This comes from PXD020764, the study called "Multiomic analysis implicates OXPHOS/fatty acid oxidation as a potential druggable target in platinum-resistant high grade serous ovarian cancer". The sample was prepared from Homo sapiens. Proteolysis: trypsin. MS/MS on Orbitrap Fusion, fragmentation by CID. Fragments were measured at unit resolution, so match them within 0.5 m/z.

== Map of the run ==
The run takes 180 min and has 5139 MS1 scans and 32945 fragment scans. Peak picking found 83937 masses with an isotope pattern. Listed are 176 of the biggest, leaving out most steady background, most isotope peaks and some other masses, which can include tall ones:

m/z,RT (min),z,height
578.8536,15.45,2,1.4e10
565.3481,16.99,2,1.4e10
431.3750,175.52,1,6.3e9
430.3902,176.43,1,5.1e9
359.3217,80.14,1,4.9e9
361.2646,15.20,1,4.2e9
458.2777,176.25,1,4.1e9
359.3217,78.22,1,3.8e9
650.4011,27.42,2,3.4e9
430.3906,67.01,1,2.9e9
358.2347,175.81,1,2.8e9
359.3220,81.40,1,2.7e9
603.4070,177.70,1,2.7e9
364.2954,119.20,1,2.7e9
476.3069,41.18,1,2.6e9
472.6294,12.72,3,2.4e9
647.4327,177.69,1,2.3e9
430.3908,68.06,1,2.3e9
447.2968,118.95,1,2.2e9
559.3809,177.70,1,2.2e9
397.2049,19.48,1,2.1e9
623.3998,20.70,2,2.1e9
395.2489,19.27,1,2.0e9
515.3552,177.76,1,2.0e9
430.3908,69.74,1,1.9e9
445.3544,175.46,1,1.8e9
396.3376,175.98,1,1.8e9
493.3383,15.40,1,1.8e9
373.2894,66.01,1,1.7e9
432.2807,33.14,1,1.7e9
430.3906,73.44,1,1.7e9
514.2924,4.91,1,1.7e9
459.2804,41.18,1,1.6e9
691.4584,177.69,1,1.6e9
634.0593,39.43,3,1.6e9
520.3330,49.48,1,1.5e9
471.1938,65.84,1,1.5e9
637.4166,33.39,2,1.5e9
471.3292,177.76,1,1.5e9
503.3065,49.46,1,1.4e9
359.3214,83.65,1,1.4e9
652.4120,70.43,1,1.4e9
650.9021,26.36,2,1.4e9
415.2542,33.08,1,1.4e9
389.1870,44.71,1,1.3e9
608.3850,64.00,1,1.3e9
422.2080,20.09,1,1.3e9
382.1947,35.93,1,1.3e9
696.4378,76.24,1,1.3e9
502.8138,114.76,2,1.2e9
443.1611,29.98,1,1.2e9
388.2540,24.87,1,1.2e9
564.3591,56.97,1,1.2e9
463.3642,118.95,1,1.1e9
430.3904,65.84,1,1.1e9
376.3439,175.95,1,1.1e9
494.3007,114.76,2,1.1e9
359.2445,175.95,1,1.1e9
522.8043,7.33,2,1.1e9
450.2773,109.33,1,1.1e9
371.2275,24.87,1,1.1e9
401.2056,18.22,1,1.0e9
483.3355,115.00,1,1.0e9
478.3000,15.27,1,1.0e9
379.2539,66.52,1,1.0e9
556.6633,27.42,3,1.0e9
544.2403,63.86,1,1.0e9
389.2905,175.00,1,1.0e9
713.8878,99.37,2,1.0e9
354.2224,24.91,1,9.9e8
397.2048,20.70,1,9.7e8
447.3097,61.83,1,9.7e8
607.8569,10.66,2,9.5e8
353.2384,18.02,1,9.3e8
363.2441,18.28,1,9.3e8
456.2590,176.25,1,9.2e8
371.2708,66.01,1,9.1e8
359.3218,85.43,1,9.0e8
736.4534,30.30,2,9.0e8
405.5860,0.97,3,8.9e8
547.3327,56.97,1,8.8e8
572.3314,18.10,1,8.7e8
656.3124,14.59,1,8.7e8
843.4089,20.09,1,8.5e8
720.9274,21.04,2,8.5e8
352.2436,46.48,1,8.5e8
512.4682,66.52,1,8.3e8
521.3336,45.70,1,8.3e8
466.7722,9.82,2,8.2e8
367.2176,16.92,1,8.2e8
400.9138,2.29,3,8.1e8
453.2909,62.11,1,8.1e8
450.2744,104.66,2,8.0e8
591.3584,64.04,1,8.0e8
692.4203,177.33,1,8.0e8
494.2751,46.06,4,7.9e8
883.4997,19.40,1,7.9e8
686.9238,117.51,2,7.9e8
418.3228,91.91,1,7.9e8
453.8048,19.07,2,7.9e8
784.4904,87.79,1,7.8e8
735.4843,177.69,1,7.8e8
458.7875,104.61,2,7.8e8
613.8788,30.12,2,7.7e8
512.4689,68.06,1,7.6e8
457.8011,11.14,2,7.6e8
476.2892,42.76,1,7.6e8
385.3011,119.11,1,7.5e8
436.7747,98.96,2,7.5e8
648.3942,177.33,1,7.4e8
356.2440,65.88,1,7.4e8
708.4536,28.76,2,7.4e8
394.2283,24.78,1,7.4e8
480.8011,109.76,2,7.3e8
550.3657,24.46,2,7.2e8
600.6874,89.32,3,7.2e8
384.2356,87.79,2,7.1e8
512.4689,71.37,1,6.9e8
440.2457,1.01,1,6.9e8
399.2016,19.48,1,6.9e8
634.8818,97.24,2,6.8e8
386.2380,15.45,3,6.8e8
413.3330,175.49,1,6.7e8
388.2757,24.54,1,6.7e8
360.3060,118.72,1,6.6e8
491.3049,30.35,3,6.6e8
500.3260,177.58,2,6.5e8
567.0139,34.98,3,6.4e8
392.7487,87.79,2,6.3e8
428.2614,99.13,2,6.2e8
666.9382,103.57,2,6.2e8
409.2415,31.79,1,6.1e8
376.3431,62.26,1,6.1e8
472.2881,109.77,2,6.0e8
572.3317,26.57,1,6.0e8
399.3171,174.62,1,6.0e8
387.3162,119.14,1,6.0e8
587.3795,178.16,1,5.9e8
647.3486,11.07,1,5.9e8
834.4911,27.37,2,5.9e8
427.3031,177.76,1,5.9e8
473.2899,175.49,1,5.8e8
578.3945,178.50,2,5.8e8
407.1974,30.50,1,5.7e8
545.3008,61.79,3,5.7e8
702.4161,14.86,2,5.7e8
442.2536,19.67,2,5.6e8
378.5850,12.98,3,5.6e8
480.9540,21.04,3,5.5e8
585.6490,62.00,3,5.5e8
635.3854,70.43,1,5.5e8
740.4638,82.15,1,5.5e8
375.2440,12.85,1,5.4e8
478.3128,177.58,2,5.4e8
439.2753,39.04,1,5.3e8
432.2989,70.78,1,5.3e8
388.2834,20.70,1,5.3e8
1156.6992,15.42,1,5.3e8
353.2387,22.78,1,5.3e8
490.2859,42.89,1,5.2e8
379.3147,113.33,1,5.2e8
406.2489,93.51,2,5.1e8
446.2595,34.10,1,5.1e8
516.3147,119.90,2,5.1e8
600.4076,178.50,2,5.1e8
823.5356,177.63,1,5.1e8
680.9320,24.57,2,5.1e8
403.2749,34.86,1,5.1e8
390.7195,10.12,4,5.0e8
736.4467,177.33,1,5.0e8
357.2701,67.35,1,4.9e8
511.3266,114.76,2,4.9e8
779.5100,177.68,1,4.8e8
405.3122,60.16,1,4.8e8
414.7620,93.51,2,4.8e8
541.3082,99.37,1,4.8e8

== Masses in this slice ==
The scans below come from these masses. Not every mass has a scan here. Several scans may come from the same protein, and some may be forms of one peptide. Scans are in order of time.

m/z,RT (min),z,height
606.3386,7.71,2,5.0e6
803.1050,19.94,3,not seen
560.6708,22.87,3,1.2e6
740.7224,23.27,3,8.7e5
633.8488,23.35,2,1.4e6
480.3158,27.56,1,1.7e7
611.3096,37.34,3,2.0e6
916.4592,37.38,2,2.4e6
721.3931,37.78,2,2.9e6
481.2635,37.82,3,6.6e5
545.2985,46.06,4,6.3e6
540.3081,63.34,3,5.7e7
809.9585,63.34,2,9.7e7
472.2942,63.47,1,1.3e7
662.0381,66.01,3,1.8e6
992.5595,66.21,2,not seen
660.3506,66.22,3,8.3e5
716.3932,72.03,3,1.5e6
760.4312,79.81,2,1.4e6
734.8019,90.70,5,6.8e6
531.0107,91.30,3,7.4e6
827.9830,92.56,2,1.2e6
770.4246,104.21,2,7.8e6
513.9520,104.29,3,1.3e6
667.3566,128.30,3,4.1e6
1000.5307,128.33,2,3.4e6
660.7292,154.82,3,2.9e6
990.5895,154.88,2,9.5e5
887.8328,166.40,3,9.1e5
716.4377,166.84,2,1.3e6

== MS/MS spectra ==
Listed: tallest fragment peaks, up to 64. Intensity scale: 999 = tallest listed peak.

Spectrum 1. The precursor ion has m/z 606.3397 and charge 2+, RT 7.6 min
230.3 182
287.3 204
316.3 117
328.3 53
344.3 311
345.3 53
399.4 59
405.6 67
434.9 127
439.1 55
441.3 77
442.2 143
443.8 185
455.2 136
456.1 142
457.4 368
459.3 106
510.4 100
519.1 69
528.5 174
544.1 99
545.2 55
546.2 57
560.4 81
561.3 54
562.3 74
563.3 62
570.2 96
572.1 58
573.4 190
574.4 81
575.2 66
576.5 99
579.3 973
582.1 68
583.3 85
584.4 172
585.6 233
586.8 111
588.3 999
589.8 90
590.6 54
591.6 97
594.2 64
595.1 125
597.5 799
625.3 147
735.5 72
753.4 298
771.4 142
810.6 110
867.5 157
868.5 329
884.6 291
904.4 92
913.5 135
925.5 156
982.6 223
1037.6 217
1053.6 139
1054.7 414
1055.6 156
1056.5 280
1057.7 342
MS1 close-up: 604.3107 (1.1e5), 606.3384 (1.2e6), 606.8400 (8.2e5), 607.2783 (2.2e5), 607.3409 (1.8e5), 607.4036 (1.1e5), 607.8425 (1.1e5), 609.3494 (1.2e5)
First choice: [+229.1629]-GGPPSQGGK[+42.0106]R, 99%
Source protein: Ribosome biogenesis regulatory protein homolog (RRS1, Q15050)
Marked peaks: 345.3: y(2) | 459.3: y(4) | 771.4: y(7) | 868.5: y(8) | 434.9: y(8)^2 | 925.5: y(9) | 287.3: b(1) | 344.3: b(2) | 625.3: b(5) | 753.4: b(6) | 867.5: b(8) | 1037.6: b(9) | 328.3: y(2)-NH3 | 735.5: b(6)-H2O | 316.3: a(2) | 510.4: a(4) | 597.5: precursor-H2O^2

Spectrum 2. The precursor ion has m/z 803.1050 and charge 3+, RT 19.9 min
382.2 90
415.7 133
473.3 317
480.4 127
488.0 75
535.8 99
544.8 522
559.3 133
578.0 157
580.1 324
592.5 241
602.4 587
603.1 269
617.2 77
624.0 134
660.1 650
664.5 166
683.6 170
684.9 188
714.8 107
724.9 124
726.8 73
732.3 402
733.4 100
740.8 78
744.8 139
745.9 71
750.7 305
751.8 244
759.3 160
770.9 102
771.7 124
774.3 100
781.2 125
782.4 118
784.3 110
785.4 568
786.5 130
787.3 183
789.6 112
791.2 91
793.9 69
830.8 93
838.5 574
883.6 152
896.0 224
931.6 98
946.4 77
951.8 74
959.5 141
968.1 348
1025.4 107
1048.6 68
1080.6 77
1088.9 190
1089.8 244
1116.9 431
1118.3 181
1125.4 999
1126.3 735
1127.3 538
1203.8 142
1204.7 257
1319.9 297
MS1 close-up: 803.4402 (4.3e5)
First choice: [+229.1629]-EEEDK[+229.1629]DDEEK[+229.1629]PK[+229.1629], 99%
Source protein: Heat shock protein HSP 90-beta (HSP90AB1, P08238) (or a close relative)
Marked peaks: 473.3: y(2) | 830.8: y(3) | 480.4: y(4)^2 | 1088.9: y(5) | 1203.8: y(6) | 602.4: y(6)^2 | 660.1: y(7)^2 | 838.5: y(8)^2 | 1025.4: y(11)^2 | 617.2: b(3) | 732.3: b(4) | 1089.8: b(5) | 1204.7: b(6) | 1319.9: b(7) | 724.9: b(8)^2 | 789.6: b(9)^2 | 968.1: b(10)^2 | 951.8: y(10)-H2O^2 | 733.4: b(4) M+1

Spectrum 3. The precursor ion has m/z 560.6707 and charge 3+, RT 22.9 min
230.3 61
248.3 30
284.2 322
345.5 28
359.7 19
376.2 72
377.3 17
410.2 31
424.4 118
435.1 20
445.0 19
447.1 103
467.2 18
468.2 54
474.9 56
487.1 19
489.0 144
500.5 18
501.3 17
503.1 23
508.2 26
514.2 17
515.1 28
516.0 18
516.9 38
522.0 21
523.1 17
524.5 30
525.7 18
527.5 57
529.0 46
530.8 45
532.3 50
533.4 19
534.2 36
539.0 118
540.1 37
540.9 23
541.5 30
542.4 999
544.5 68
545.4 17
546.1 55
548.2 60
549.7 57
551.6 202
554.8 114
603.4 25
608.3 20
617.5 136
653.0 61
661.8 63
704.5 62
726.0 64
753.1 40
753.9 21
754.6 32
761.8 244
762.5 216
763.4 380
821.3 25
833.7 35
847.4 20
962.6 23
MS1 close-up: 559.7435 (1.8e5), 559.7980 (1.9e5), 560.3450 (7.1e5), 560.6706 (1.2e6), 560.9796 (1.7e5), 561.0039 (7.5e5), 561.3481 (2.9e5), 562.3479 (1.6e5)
First choice: [+229.1629]-K[+229.1629]MEESK[+42.0106]AK[+229.1629], 99%
Source protein: Heat shock protein HSP 90-beta (HSP90AB1, P08238)
Marked peaks: 376.2: y(1) | 447.1: y(2) | 704.5: y(4) | 833.7: y(5) | 962.6: y(6) | 424.4: b(3)^2 | 489.0: b(4)^2 | 532.3: b(5)^2 | 653.0: b(7)^2 | 617.5: y(3) or b(6)^2 | 554.8: precursor-H2O^3 | 377.3: y(1) M+1

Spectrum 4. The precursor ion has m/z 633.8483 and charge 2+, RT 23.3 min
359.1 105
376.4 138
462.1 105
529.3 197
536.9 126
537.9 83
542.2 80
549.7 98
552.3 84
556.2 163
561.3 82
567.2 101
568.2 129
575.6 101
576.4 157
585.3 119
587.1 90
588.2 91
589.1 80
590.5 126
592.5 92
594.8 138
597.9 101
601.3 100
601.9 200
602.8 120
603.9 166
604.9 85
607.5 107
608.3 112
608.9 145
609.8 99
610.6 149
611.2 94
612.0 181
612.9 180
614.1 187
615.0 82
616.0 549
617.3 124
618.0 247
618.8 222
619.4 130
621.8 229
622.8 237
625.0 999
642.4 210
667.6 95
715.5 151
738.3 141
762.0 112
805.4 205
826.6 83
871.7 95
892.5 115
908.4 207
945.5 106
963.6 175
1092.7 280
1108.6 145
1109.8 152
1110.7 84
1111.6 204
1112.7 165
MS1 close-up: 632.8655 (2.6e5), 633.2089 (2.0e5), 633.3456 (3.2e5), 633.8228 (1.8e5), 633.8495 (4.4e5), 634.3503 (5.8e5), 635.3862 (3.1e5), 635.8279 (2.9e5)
First choice: [+229.1629]-EK[+42.0106]IYSAER, 99%
Source protein: Thioredoxin reductase 1, cytoplasmic (TXNRD1, Q16881)
Marked peaks: 462.1: y(4) | 738.3: y(6) | 908.4: y(7) | 359.1: b(1) | 529.3: b(2) | 642.4: b(3) | 805.4: b(4) | 892.5: b(5) | 608.3: y(5)-NH3 | 945.5: b(6)-H2O | 625.0: precursor-H2O^2

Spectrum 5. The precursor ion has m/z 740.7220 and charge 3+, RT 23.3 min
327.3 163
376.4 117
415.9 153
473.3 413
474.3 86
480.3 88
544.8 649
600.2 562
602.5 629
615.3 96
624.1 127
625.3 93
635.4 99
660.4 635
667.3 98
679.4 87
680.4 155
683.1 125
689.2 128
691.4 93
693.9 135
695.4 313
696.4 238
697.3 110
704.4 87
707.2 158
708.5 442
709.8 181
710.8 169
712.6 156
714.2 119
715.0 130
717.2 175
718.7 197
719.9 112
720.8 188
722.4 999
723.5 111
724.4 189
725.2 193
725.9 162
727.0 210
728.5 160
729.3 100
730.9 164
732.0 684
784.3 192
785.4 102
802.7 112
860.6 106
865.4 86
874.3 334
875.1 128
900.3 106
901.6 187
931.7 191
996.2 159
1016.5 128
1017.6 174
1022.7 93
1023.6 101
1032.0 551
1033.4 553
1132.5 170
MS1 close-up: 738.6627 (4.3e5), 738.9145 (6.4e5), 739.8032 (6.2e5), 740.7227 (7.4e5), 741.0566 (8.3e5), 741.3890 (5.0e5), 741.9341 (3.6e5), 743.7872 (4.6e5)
Compared with scan 2, this peptide measures about 187.15 Da lighter. Recurring here: scan 2's y(2) and y(6)^2. Shifted by that mass, divided by the ion's charge: that scan's b(6) to 1017.6, b(7) to 1132.5, b(10)^2 to 874.3, y(11)^2 to 931.7.
First choice: [+229.1629]-EEEDK[+42.0106]DDEEK[+229.1629]PK[+229.1629], 99%
Source protein: Heat shock protein HSP 90-beta (HSP90AB1, P08238) (or a close relative)
Marked peaks: 376.4: y(1) | 473.3: y(2) | 544.8: y(5)^2 | 602.5: y(6)^2 | 802.7: y(9)^2 | 931.7: y(11)^2 | 1017.6: b(6) | 1132.5: b(7) | 874.3: b(10)^2 | 474.3: y(2) M+1

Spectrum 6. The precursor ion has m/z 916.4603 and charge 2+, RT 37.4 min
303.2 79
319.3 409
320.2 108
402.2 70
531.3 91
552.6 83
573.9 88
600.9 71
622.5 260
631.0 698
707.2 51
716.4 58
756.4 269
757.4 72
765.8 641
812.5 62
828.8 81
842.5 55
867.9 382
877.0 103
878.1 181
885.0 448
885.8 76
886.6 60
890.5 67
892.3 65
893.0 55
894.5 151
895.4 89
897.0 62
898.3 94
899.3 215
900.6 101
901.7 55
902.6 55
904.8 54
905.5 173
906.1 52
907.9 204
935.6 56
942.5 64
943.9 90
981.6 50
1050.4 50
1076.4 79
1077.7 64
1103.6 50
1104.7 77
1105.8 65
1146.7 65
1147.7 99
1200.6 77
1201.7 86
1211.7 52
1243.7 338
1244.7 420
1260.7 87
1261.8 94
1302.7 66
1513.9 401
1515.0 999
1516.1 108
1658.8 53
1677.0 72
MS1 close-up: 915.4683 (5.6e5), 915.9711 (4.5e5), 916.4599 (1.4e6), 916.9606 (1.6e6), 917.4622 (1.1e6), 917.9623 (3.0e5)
First choice: [+42.0106]-MEVK[+42.0106]PPPGRPQPDSGR, 90%
Source protein: Heterogeneous nuclear ribonucleoprotein A3 (HNRNPA3, P51991)
Marked peaks: 319.3: y(3) | 531.3: y(5) | 756.4: y(7) | 1260.7: y(12) | 631.0: y(12)^2 | 765.8: y(14)^2 | 1658.8: y(15) | 303.2: b(2) | 402.2: b(3) | 1513.9: b(13) | 894.5: y(8)-H2O | 1146.7: y(11)-NH3 | 1243.7: y(12)-NH3 | 757.4: y(7) M+1 | 895.4: y(8)-H2O M+1

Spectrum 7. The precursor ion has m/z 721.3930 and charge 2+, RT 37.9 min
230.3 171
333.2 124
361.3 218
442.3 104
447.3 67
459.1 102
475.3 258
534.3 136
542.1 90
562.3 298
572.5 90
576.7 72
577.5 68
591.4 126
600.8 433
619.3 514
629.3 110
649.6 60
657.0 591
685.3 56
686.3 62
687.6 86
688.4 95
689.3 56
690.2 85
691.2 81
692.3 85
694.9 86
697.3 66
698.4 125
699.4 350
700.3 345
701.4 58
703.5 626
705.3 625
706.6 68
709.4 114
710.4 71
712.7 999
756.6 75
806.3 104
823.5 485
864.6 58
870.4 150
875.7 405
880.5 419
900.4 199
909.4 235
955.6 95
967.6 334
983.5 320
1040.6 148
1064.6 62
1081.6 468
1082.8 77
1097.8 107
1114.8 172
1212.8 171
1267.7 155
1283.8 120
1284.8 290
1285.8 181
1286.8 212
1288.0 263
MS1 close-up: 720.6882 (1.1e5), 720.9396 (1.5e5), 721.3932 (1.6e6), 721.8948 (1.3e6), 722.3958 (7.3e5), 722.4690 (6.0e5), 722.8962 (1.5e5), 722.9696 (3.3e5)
First choice: [+229.1629]-MNSGPPGLGGK[+42.0106]R, 99%
Source protein: Ribosome biogenesis regulatory protein homolog (RRS1, Q15050)
Marked peaks: 572.5: y(5) | 629.3: y(6) | 823.5: y(8) | 880.5: y(9) | 967.6: y(10) | 1081.6: y(11) | 361.3: b(1) | 475.3: b(2) | 562.3: b(3) | 619.3: b(4) | 870.4: b(7) | 983.5: b(8) | 1040.6: b(9) | 1267.7: b(11) | 442.3: y(4)-NH3 | 1064.6: y(11)-NH3 | 698.4: b(5)-H2O | 699.4: b(5)-NH3 | 333.2: a(1) | 447.3: a(2) | 534.3: a(3) | 591.4: a(4) | 688.4: a(5) | 955.6: a(8) | 712.7: precursor-H2O^2 | 1082.8: y(11) M+1

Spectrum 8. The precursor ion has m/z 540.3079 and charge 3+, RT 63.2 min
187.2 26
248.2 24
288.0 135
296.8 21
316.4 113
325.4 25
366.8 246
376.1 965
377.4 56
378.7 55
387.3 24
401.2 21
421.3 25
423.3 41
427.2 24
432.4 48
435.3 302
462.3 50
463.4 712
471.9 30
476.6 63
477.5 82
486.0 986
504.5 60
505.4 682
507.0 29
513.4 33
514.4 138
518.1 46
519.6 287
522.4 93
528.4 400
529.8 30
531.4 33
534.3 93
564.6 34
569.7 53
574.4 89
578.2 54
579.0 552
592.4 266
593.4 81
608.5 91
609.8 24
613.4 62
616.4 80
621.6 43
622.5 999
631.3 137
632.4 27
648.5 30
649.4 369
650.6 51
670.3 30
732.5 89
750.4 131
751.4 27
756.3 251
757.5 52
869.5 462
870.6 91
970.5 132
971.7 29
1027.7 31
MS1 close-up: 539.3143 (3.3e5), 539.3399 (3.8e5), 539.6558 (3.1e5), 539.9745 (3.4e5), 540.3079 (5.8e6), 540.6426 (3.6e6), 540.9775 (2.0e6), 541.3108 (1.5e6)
First choice: [+229.1629]-SIYYITGESK[+229.1629], 99%
Source protein: Heat shock protein HSP 90-beta (HSP90AB1, P08238) (or a close relative)
Marked peaks: 463.4: y(2) | 592.4: y(3) | 296.8: y(3)^2 | 649.4: y(4) | 750.4: y(5) | 432.4: y(6)^2 | 756.3: b(4) | 869.5: b(5) | 435.3: b(5)^2 | 970.5: b(6) | 486.0: b(6)^2 | 514.4: b(7)^2 | 579.0: b(8)^2 | 622.5: b(9)^2 | 631.3: y(4)-H2O | 366.8: y(5)-H2O^2 | 505.4: b(7)-H2O^2 | 376.1: y(1) or y(5)^2 | 534.3: precursor-H2O^3 | 632.4: y(4)-H2O M+1 | 751.4: y(5) M+1 | 757.5: b(4) M+1 | 870.6: b(5) M+1 | 971.7: b(6) M+1

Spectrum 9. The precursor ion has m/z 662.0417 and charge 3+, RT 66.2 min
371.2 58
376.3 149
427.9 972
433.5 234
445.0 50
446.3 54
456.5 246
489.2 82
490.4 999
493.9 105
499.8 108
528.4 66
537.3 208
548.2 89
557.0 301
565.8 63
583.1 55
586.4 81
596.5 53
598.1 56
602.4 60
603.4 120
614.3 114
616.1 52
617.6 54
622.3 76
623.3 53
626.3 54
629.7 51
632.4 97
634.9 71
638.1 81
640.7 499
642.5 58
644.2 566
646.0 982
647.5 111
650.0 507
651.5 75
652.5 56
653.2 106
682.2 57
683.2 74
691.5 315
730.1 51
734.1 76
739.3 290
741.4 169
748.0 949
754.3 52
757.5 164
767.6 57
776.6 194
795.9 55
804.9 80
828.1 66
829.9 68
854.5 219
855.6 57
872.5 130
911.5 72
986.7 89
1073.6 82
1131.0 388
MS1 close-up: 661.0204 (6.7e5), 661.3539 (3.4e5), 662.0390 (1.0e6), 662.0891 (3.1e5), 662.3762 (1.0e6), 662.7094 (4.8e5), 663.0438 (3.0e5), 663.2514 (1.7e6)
First choice: [+229.1629]-GGLGGK[+42.0106]MNSGPPGLGGK[+229.1629], 99%
Source protein: Ribosome biogenesis regulatory protein homolog (RRS1, Q15050)
Marked peaks: 376.3: y(1) | 490.4: y(3) | 603.4: y(4) | 757.5: y(6) | 854.5: y(7) | 911.5: y(8) | 456.5: y(8)^2 | 499.8: y(9)^2 | 557.0: y(10)^2 | 622.3: y(11)^2 | 741.4: b(6) | 872.5: b(7) | 493.9: b(8)^2 | 1073.6: b(9) | 537.3: b(9)^2 | 565.8: b(10)^2 | 614.3: b(11)^2 | 691.5: b(13)^2 | 748.0: b(14)^2 | 776.6: b(15)^2 | 804.9: b(16)^2 | 586.4: y(4)-NH3 | 642.5: y(5)-H2O | 855.6: y(7) M+1

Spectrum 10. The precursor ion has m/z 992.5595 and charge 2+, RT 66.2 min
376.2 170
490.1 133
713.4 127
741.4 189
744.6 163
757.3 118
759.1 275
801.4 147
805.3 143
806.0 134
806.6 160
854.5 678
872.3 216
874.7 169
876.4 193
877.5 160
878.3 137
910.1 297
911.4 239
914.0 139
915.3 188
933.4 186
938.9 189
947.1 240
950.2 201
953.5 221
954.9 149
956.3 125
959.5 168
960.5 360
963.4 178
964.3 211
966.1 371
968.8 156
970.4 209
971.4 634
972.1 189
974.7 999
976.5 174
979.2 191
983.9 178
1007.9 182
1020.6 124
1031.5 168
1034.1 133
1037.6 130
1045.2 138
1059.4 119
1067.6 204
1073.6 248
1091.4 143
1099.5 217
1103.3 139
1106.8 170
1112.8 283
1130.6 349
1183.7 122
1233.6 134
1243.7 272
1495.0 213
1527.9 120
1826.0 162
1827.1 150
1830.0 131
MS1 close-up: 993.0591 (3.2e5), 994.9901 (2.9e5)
The same neutral mass as scan 9, at another charge and at about the same time. Recurring here: scan 9's b(6), b(9), y(1), y(6), y(7) and y(8).
First choice: [+229.1629]-GGLGGK[+42.0106]MNSGPPGLGGK[+229.1629], 99%
Source protein: Ribosome biogenesis regulatory protein homolog (RRS1, Q15050)
Marked peaks: 376.2: y(1) | 757.3: y(6) | 854.5: y(7) | 911.4: y(8) | 1112.8: y(10) | 1243.7: y(11) | 1527.9: y(14) | 741.4: b(6) | 1073.6: b(9) | 1130.6: b(10) | 713.4: a(6)

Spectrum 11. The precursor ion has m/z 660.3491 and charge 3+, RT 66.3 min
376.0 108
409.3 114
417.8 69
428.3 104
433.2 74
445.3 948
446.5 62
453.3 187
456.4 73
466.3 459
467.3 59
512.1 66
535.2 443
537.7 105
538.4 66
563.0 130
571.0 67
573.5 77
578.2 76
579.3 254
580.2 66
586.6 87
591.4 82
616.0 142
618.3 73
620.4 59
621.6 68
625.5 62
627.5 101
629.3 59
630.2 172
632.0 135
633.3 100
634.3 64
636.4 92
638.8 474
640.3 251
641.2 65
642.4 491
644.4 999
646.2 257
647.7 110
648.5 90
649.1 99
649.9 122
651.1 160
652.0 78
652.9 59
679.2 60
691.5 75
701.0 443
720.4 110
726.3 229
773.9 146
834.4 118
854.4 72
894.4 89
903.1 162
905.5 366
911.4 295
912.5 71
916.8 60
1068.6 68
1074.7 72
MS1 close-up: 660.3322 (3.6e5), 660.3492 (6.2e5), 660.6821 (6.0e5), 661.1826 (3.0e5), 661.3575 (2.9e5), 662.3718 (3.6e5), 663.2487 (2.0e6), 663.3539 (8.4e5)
First choice: [+229.1629]-VVYENAYGQFIGPHR, 99%
Source protein: Thioredoxin reductase 1, cytoplasmic (TXNRD1, Q16881)
Marked peaks: 409.3: y(3) | 466.3: y(4) | 579.3: y(5) | 726.3: y(6) | 854.4: y(7) | 911.4: y(8) | 456.4: y(8)^2 | 537.7: y(9)^2 | 630.2: y(11)^2 | 428.3: b(2) | 591.4: b(3) | 720.4: b(4) | 905.5: b(6) | 453.3: b(6)^2 | 1068.6: b(7) | 535.2: b(7)^2 | 627.5: b(9)^2 | 701.0: b(10)^2 | 903.1: b(14)^2 | 618.3: b(9)-H2O^2 | 834.4: b(5) or b(13)^2 | 467.3: y(4) M+1 | 580.2: y(5) M+1 | 912.5: y(8) M+1

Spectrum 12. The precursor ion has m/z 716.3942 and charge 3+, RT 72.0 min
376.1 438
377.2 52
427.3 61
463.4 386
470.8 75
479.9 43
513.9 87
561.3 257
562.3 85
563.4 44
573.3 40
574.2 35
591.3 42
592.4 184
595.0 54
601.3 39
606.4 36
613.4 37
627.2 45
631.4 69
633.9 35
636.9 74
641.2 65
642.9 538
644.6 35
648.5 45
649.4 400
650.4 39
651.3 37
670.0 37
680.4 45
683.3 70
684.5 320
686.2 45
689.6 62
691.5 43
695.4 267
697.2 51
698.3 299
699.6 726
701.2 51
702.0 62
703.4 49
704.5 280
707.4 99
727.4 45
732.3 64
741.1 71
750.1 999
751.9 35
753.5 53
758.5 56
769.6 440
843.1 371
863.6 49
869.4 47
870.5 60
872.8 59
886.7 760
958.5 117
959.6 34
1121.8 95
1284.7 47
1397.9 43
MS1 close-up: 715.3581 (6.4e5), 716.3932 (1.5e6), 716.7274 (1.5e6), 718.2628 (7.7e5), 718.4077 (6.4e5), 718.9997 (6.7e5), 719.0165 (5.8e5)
Relative to scan 8, this peptide measures about 528.26 Da heavier. Recurring here: scan 8's y(2), y(3) and y(4). Moved by the same mass, divided by the ion's charge: scan 8's b(4) to 1284.7 (b(8) here), b(5) to 1397.9 (b(9) here), b(5)^2 to 699.6 (b(9)^2 here), b(6)^2 to 750.1 (b(10)^2 here), b(8)^2 to 843.1 (b(12)^2 here).
First choice: [+229.1629]-ETQK[+42.0106]SIYYITGESK[+229.1629], 99%
Source protein: Heat shock protein HSP 90-beta (HSP90AB1, P08238)
Marked peaks: 463.4: y(2) | 592.4: y(3) | 649.4: y(4) | 863.6: y(6) | 513.9: y(7)^2 | 695.4: y(10)^2 | 758.5: b(4) | 958.5: b(6) | 479.9: b(6)^2 | 561.3: b(7)^2 | 1284.7: b(8) | 642.9: b(8)^2 | 1397.9: b(9) | 699.6: b(9)^2 | 750.1: b(10)^2 | 843.1: b(12)^2 | 886.7: b(13)^2 | 631.4: y(4)-H2O | 769.6: b(11)-H2O^2 | 376.1: y(1) or y(5)^2 | 650.4: y(4) M+1 | 959.6: b(6) M+1

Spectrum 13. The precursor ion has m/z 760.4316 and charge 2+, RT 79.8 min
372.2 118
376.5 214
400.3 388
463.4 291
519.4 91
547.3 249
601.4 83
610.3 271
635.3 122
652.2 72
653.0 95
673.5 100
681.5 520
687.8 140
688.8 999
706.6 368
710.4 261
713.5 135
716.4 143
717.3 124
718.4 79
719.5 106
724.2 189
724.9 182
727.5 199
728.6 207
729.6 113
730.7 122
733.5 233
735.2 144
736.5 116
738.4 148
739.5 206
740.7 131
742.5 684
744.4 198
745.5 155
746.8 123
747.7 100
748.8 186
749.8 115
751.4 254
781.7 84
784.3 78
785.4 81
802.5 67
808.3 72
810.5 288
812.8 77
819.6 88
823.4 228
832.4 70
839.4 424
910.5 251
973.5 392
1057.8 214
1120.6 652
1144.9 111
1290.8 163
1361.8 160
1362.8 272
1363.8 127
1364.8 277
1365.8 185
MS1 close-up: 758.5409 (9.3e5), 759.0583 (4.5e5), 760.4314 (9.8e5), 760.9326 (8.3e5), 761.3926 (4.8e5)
First choice: [+229.1629]-K[+42.0106]FYEAFSK[+229.1629], 99%
Source protein: Heat shock protein HSP 90-beta (HSP90AB1, P08238)
Marked peaks: 376.5: y(1) | 463.4: y(2) | 610.3: y(3) | 681.5: y(4) | 810.5: y(5) | 973.5: y(6) | 1120.6: y(7) | 400.3: b(1) | 547.3: b(2) | 710.4: b(3) | 839.4: b(4) | 910.5: b(5) | 372.2: a(1) | 519.4: a(2) | 751.4: precursor-H2O^2

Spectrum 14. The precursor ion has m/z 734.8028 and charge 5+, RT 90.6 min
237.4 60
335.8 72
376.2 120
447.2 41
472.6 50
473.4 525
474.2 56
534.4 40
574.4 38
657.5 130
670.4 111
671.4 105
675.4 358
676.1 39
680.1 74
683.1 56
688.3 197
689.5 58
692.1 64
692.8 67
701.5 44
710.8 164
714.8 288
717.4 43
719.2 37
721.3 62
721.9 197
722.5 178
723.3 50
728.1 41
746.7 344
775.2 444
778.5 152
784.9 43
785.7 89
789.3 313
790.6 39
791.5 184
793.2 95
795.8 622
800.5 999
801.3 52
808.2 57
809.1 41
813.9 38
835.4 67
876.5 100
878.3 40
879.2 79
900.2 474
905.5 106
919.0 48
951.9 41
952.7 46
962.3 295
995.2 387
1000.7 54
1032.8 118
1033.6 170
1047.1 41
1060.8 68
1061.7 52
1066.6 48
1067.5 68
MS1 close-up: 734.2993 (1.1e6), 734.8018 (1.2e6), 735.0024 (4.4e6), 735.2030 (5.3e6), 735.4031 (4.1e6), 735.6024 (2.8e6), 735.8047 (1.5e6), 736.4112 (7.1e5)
First choice: unknown

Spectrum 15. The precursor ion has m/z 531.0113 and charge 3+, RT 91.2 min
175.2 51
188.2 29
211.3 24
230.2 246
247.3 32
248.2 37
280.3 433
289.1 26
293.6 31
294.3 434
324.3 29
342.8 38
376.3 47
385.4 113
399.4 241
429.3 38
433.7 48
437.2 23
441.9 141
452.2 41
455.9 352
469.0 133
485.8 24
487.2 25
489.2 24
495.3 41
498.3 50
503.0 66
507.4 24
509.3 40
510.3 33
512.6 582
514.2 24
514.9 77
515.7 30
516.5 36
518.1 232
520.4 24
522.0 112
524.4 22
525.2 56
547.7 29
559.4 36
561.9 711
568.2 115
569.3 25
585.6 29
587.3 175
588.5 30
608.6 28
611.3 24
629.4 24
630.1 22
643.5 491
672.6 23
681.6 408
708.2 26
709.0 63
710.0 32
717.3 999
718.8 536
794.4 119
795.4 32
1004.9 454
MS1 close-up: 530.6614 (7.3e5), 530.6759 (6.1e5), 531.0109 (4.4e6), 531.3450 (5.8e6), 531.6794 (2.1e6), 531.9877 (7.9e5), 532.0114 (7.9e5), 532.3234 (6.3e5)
First choice: [+229.1629]-K[+229.1629]PLILVYMR, 99%
Source protein: Deubiquitinase OTUD6B (OTUD6B, Q8N6M0)
Marked peaks: 175.2: y(1) | 469.0: y(3) | 568.2: y(4) | 681.6: y(5) | 794.4: y(6) | 503.0: y(8)^2 | 587.3: b(1) | 294.3: b(1)^2 | 399.4: b(3)^2 | 455.9: b(4)^2 | 512.6: b(5)^2 | 561.9: b(6)^2 | 643.5: b(7)^2 | 709.0: b(8)^2 | 289.1: y(2)-NH3 | 452.2: y(3)-NH3 | 559.4: a(1) | 569.3: y(4) M+1 | 588.5: b(1) M+1 | 795.4: y(6) M+1

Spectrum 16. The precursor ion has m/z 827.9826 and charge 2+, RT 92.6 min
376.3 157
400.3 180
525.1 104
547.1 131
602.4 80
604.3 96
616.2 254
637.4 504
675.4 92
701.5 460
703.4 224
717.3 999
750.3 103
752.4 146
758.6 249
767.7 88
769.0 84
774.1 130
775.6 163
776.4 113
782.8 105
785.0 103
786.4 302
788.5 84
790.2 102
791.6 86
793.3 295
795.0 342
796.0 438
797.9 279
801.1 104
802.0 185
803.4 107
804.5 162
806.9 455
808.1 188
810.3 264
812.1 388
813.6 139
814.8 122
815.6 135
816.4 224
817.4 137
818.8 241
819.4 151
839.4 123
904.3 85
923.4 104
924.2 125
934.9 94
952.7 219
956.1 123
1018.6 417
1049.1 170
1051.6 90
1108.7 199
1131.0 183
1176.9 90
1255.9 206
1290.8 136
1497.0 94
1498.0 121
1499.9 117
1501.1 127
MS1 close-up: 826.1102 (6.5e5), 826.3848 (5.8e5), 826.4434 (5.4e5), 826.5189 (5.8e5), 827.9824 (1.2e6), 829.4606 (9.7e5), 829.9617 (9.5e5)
First choice: [+229.1629]-K[+42.0106]FGVLSDNFK[+229.1629], 99%
Source protein: Amidophosphoribosyltransferase (PPAT, Q06203)
Marked peaks: 376.3: y(1) | 637.4: y(3) | 752.4: y(4) | 839.4: y(5) | 1051.6: y(7) | 1108.7: y(8) | 400.3: b(1) | 604.3: b(3) | 703.4: b(4) | 816.4: b(5) | 1018.6: b(7) | 675.4: a(4) | 788.5: a(5) | 817.4: b(5) M+1

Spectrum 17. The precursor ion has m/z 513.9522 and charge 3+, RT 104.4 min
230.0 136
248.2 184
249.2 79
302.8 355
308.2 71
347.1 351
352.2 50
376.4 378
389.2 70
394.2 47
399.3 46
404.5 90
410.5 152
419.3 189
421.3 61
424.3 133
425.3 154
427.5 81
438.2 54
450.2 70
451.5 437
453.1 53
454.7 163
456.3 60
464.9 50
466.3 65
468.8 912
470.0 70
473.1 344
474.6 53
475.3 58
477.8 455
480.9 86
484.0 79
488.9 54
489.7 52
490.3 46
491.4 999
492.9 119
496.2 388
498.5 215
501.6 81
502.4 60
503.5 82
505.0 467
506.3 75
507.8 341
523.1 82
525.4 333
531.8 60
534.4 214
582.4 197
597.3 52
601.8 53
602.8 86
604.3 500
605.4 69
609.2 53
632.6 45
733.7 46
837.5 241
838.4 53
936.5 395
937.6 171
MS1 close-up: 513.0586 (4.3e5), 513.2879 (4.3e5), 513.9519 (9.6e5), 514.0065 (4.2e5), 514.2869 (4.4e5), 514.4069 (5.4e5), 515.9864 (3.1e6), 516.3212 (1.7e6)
First choice: [+229.1629]-FNGSTEALDK[+229.1629], 98%
Source protein: Neurabin-2 (PPP1R9B, Q96SB3)
Marked peaks: 376.4: y(1) | 604.3: y(3) | 302.8: y(3)^2 | 582.4: y(9)^2 | 936.5: b(7) | 468.8: b(7)^2 | 424.3: b(6)-H2O^2 | 491.4: y(2) or b(2) | 525.4: y(8)^2 or b(8)^2 | 605.4: y(3) M+1 | 937.6: b(7) M+1

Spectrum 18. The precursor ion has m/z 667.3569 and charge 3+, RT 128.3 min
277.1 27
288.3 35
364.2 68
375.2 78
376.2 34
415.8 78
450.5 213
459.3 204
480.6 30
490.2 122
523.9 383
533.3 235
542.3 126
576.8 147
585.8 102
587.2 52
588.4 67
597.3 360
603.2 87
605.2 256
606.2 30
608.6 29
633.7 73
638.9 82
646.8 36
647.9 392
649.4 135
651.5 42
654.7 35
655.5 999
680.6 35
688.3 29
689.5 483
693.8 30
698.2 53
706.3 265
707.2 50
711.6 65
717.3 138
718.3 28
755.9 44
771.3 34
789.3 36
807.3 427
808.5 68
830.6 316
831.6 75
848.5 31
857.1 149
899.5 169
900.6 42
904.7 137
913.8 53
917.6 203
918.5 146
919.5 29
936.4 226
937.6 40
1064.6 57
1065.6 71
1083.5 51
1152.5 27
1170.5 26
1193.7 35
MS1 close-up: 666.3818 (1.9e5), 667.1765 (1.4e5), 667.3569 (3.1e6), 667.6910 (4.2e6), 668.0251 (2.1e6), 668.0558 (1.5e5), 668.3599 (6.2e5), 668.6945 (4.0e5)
First choice: [+229.1629]-LFIGGLSFETTDDSLR, 99%
Source protein: Heterogeneous nuclear ribonucleoprotein A3 (HNRNPA3, P51991)
Marked peaks: 288.3: y(2) | 375.2: y(3) | 490.2: y(4) | 605.2: y(5) | 706.3: y(6) | 807.3: y(7) | 936.4: y(8) | 1083.5: y(9) | 542.3: y(9)^2 | 1170.5: y(10) | 585.8: y(10)^2 | 603.2: b(3) | 717.3: b(5) | 830.6: b(6) | 917.6: b(7) | 459.3: b(7)^2 | 1064.6: b(8) | 1193.7: b(9) | 597.3: b(9)^2 | 647.9: b(10)^2 | 857.1: b(14)^2 | 587.2: y(5)-H2O | 688.3: y(6)-H2O | 789.3: y(7)-H2O | 1152.5: y(10)-H2O | 576.8: y(10)-H2O^2 | 899.5: b(7)-H2O | 523.9: b(8)-H2O^2 | 638.9: b(10)-H2O^2 | 689.5: b(11)-H2O^2 | 904.7: b(15)-H2O^2 | 533.3: b(8)^2 or y(9)-H2O^2 | 606.2: y(5) M+1 | 707.2: y(6) M+1 | 718.3: b(5) M+1 | 808.5: y(7) M+1 | 831.6: b(6) M+1 | 900.6: b(7)-H2O M+1 | 918.5: b(7) M+1 | 937.6: y(8) M+1

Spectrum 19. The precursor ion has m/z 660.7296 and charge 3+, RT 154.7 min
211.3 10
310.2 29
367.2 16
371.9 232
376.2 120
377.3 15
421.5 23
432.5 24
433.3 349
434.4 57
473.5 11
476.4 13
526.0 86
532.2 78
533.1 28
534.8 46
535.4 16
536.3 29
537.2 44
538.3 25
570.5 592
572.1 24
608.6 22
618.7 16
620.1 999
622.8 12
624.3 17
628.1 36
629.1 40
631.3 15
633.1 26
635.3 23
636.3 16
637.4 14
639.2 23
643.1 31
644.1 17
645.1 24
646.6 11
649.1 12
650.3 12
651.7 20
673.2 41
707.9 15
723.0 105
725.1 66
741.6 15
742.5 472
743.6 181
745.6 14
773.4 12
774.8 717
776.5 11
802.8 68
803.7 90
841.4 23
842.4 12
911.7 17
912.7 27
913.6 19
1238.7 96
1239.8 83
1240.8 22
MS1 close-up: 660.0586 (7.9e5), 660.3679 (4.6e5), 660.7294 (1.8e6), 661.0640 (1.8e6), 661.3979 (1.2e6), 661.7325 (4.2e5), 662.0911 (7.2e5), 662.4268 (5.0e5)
First choice: [+229.1629]-YWFAATVAVPLVGK[+229.1629], 99%
Source protein: Derlin-1 (DERL1, Q9BUN8)
Marked peaks: 376.2: y(1) | 433.3: y(2) | 532.2: y(3) | 742.5: y(5) | 371.9: y(5)^2 | 841.4: y(6) | 421.5: y(6)^2 | 912.7: y(7) | 628.1: y(11)^2 | 534.8: b(7)^2 | 570.5: b(8)^2 | 1238.7: b(9) | 620.1: b(9)^2 | 725.1: b(11)^2 | 774.8: b(12)^2 | 526.0: b(7)-H2O^2 | 377.3: y(1) M+1 | 434.4: y(2) M+1 | 533.1: y(3) M+1 | 743.6: y(5) M+1 | 842.4: y(6) M+1 | 913.6: y(7) M+1 | 1239.8: b(9) M+1

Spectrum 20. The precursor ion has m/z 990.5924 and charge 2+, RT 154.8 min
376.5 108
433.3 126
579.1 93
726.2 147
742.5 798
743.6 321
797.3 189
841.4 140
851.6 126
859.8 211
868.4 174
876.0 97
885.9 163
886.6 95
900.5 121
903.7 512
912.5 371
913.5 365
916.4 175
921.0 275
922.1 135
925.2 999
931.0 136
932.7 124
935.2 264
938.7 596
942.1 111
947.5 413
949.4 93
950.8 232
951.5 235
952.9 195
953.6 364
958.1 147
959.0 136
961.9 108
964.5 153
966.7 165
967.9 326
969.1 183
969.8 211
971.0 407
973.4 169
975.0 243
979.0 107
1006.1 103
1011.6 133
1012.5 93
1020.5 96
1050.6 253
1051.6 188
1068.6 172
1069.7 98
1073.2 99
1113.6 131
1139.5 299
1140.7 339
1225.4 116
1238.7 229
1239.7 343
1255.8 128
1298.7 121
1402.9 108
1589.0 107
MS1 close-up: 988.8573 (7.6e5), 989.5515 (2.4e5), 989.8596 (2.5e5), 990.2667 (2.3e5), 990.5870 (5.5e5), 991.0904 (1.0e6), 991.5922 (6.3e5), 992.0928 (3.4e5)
The same neutral mass as scan 19, in a different charge state and at about the same time. Recurring here: scan 19's b(9), y(2), y(5), y(6) and y(7).
First choice: [+229.1629]-YWFAATVAVPLVGK[+229.1629], 99%
Source protein: Derlin-1 (DERL1, Q9BUN8)
Marked peaks: 433.3: y(2) | 742.5: y(5) | 841.4: y(6) | 912.5: y(7) | 1011.6: y(8) | 579.1: b(2) | 726.2: b(3) | 797.3: b(4) | 868.4: b(5) | 1068.6: b(7) | 1139.5: b(8) | 1238.7: b(9) | 951.5: b(6)-H2O | 1050.6: b(7)-H2O | 743.6: y(5) M+1 | 1012.5: y(8) M+1 | 1051.6: b(7)-H2O M+1 | 1069.7: b(7) M+1

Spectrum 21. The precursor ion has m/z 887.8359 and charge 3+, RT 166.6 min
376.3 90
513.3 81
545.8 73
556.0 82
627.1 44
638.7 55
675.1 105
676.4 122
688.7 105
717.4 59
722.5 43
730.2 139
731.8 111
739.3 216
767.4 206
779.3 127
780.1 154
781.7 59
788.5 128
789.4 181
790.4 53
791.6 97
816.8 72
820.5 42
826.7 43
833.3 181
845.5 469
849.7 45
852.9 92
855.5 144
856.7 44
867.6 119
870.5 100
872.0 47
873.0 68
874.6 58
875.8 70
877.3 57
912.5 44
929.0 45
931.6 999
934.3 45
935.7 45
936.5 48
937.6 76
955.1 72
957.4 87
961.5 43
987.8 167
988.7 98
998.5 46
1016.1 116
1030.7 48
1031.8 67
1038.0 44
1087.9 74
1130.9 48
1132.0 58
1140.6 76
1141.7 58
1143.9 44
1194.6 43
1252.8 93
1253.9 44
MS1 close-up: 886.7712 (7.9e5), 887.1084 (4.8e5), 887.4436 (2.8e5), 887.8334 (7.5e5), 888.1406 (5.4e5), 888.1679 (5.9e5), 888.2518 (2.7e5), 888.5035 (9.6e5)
First choice: [+229.1629]-SITFLC[+57.0215]GDAGPLAVAAVLYHK[+229.1629], 90%
Source protein: Glutathione S-transferase LANCL1 (LANCL1, O43813)
Marked peaks: 376.3: y(1) | 513.3: y(2) | 676.4: y(3) | 789.4: y(4) | 1030.7: y(7) | 791.6: b(5) | 1194.6: b(9) | 675.1: b(11)^2 | 731.8: b(12)^2 | 1143.9: b(20)^2 | 870.5: y(5)-H2O | 790.4: y(4) M+1

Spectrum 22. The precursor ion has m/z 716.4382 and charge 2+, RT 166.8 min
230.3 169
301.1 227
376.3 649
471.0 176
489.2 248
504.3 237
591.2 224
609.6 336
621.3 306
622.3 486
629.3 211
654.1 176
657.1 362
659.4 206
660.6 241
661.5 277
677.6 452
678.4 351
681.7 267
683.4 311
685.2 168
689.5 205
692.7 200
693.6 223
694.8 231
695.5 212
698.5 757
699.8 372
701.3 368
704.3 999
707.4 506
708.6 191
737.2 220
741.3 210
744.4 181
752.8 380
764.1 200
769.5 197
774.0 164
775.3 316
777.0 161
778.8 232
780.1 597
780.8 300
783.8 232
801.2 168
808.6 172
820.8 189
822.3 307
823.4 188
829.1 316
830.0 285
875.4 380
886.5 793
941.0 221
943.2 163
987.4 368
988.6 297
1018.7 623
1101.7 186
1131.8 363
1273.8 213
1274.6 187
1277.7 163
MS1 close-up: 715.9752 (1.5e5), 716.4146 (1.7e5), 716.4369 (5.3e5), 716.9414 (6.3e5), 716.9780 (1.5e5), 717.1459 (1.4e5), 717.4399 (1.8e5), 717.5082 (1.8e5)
First choice: [+229.1629]-ALGWFALLGVR, 90%
Source protein: Peroxisomal leader peptide-processing protease (TYSND1, Q2T9J0)
Marked peaks: 775.3: y(7) | 1018.7: y(9) | 1131.8: y(10) | 301.1: b(1) | 471.0: b(3) | 875.4: b(6) | 1101.7: b(8) | 629.3: a(4) | 707.4: precursor-H2O^2

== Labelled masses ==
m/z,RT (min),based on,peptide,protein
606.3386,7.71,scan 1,[+229.1629]-GGPPSQGGK[+42.0106]R,RRS1
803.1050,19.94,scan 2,[+229.1629]-EEEDK[+229.1629]DDEEK[+229.1629]PK[+229.1629],HSP90AB1 (or a close relative)
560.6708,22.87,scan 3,[+229.1629]-K[+229.1629]MEESK[+42.0106]AK[+229.1629],HSP90AB1
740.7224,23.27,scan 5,[+229.1629]-EEEDK[+42.0106]DDEEK[+229.1629]PK[+229.1629],HSP90AB1 (or a close relative)
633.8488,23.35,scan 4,[+229.1629]-EK[+42.0106]IYSAER,TXNRD1
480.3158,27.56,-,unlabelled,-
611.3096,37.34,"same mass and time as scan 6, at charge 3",[+42.0106]-MEVK[+42.0106]PPPGRPQPDSGR,HNRNPA3
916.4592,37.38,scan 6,[+42.0106]-MEVK[+42.0106]PPPGRPQPDSGR,HNRNPA3
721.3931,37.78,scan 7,[+229.1629]-MNSGPPGLGGK[+42.0106]R,RRS1
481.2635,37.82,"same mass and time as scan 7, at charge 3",[+229.1629]-MNSGPPGLGGK[+42.0106]R,RRS1
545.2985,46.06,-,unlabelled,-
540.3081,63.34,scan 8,[+229.1629]-SIYYITGESK[+229.1629],HSP90AB1 (or a close relative)
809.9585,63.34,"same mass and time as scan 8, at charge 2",[+229.1629]-SIYYITGESK[+229.1629],HSP90AB1 (or a close relative)
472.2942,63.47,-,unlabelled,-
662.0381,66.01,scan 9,[+229.1629]-GGLGGK[+42.0106]MNSGPPGLGGK[+229.1629],RRS1
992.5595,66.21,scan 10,[+229.1629]-GGLGGK[+42.0106]MNSGPPGLGGK[+229.1629],RRS1
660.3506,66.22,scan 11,[+229.1629]-VVYENAYGQFIGPHR,TXNRD1
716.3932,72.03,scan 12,[+229.1629]-ETQK[+42.0106]SIYYITGESK[+229.1629],HSP90AB1
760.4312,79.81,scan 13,[+229.1629]-K[+42.0106]FYEAFSK[+229.1629],HSP90AB1
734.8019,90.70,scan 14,unlabelled,-
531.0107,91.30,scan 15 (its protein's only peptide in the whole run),[+229.1629]-K[+229.1629]PLILVYMR,OTUD6B (rests on one peptide)
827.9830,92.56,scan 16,[+229.1629]-K[+42.0106]FGVLSDNFK[+229.1629],PPAT
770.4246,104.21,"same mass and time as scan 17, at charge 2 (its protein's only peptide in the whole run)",[+229.1629]-FNGSTEALDK[+229.1629],PPP1R9B (rests on one peptide)
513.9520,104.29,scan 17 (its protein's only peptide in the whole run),[+229.1629]-FNGSTEALDK[+229.1629],PPP1R9B (rests on one peptide)
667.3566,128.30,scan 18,[+229.1629]-LFIGGLSFETTDDSLR,HNRNPA3
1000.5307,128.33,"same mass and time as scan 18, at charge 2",[+229.1629]-LFIGGLSFETTDDSLR,HNRNPA3
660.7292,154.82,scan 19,[+229.1629]-YWFAATVAVPLVGK[+229.1629],DERL1
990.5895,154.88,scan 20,[+229.1629]-YWFAATVAVPLVGK[+229.1629],DERL1
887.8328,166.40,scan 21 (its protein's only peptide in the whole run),[+229.1629]-SITFLC[+57.0215]GDAGPLAVAAVLYHK[+229.1629],LANCL1 (rests on one peptide)
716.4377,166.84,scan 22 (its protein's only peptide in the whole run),[+229.1629]-ALGWFALLGVR,TYSND1 (rests on one peptide)

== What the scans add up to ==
- Scans 1, 7, 9 and 10: 3 peptides of Ribosome biogenesis regulatory protein homolog (RRS1, Q15050). These scans cover residues 325-334 and 336-353 of its 365 residues.
- Scans 2, 3, 5, 8, 12 and 13: 5 peptides of Heat shock protein HSP 90-beta (HSP90AB1, P08238). These scans cover residues 238-249, 428-435, 478-491 and 552-559 of its 724 residues. 2 of the peptides could also come from a close relative.
- Scans 4 and 11: 2 peptides of Thioredoxin reductase 1, cytoplasmic (TXNRD1, Q16881). These scans cover residues 275-289 and 299-306 of its 649 residues.
- Scans 6 and 18: 2 peptides of Heterogeneous nuclear ribonucleoprotein A3 (HNRNPA3, P51991). These scans cover residues 1-16 and 37-52 of its 378 residues.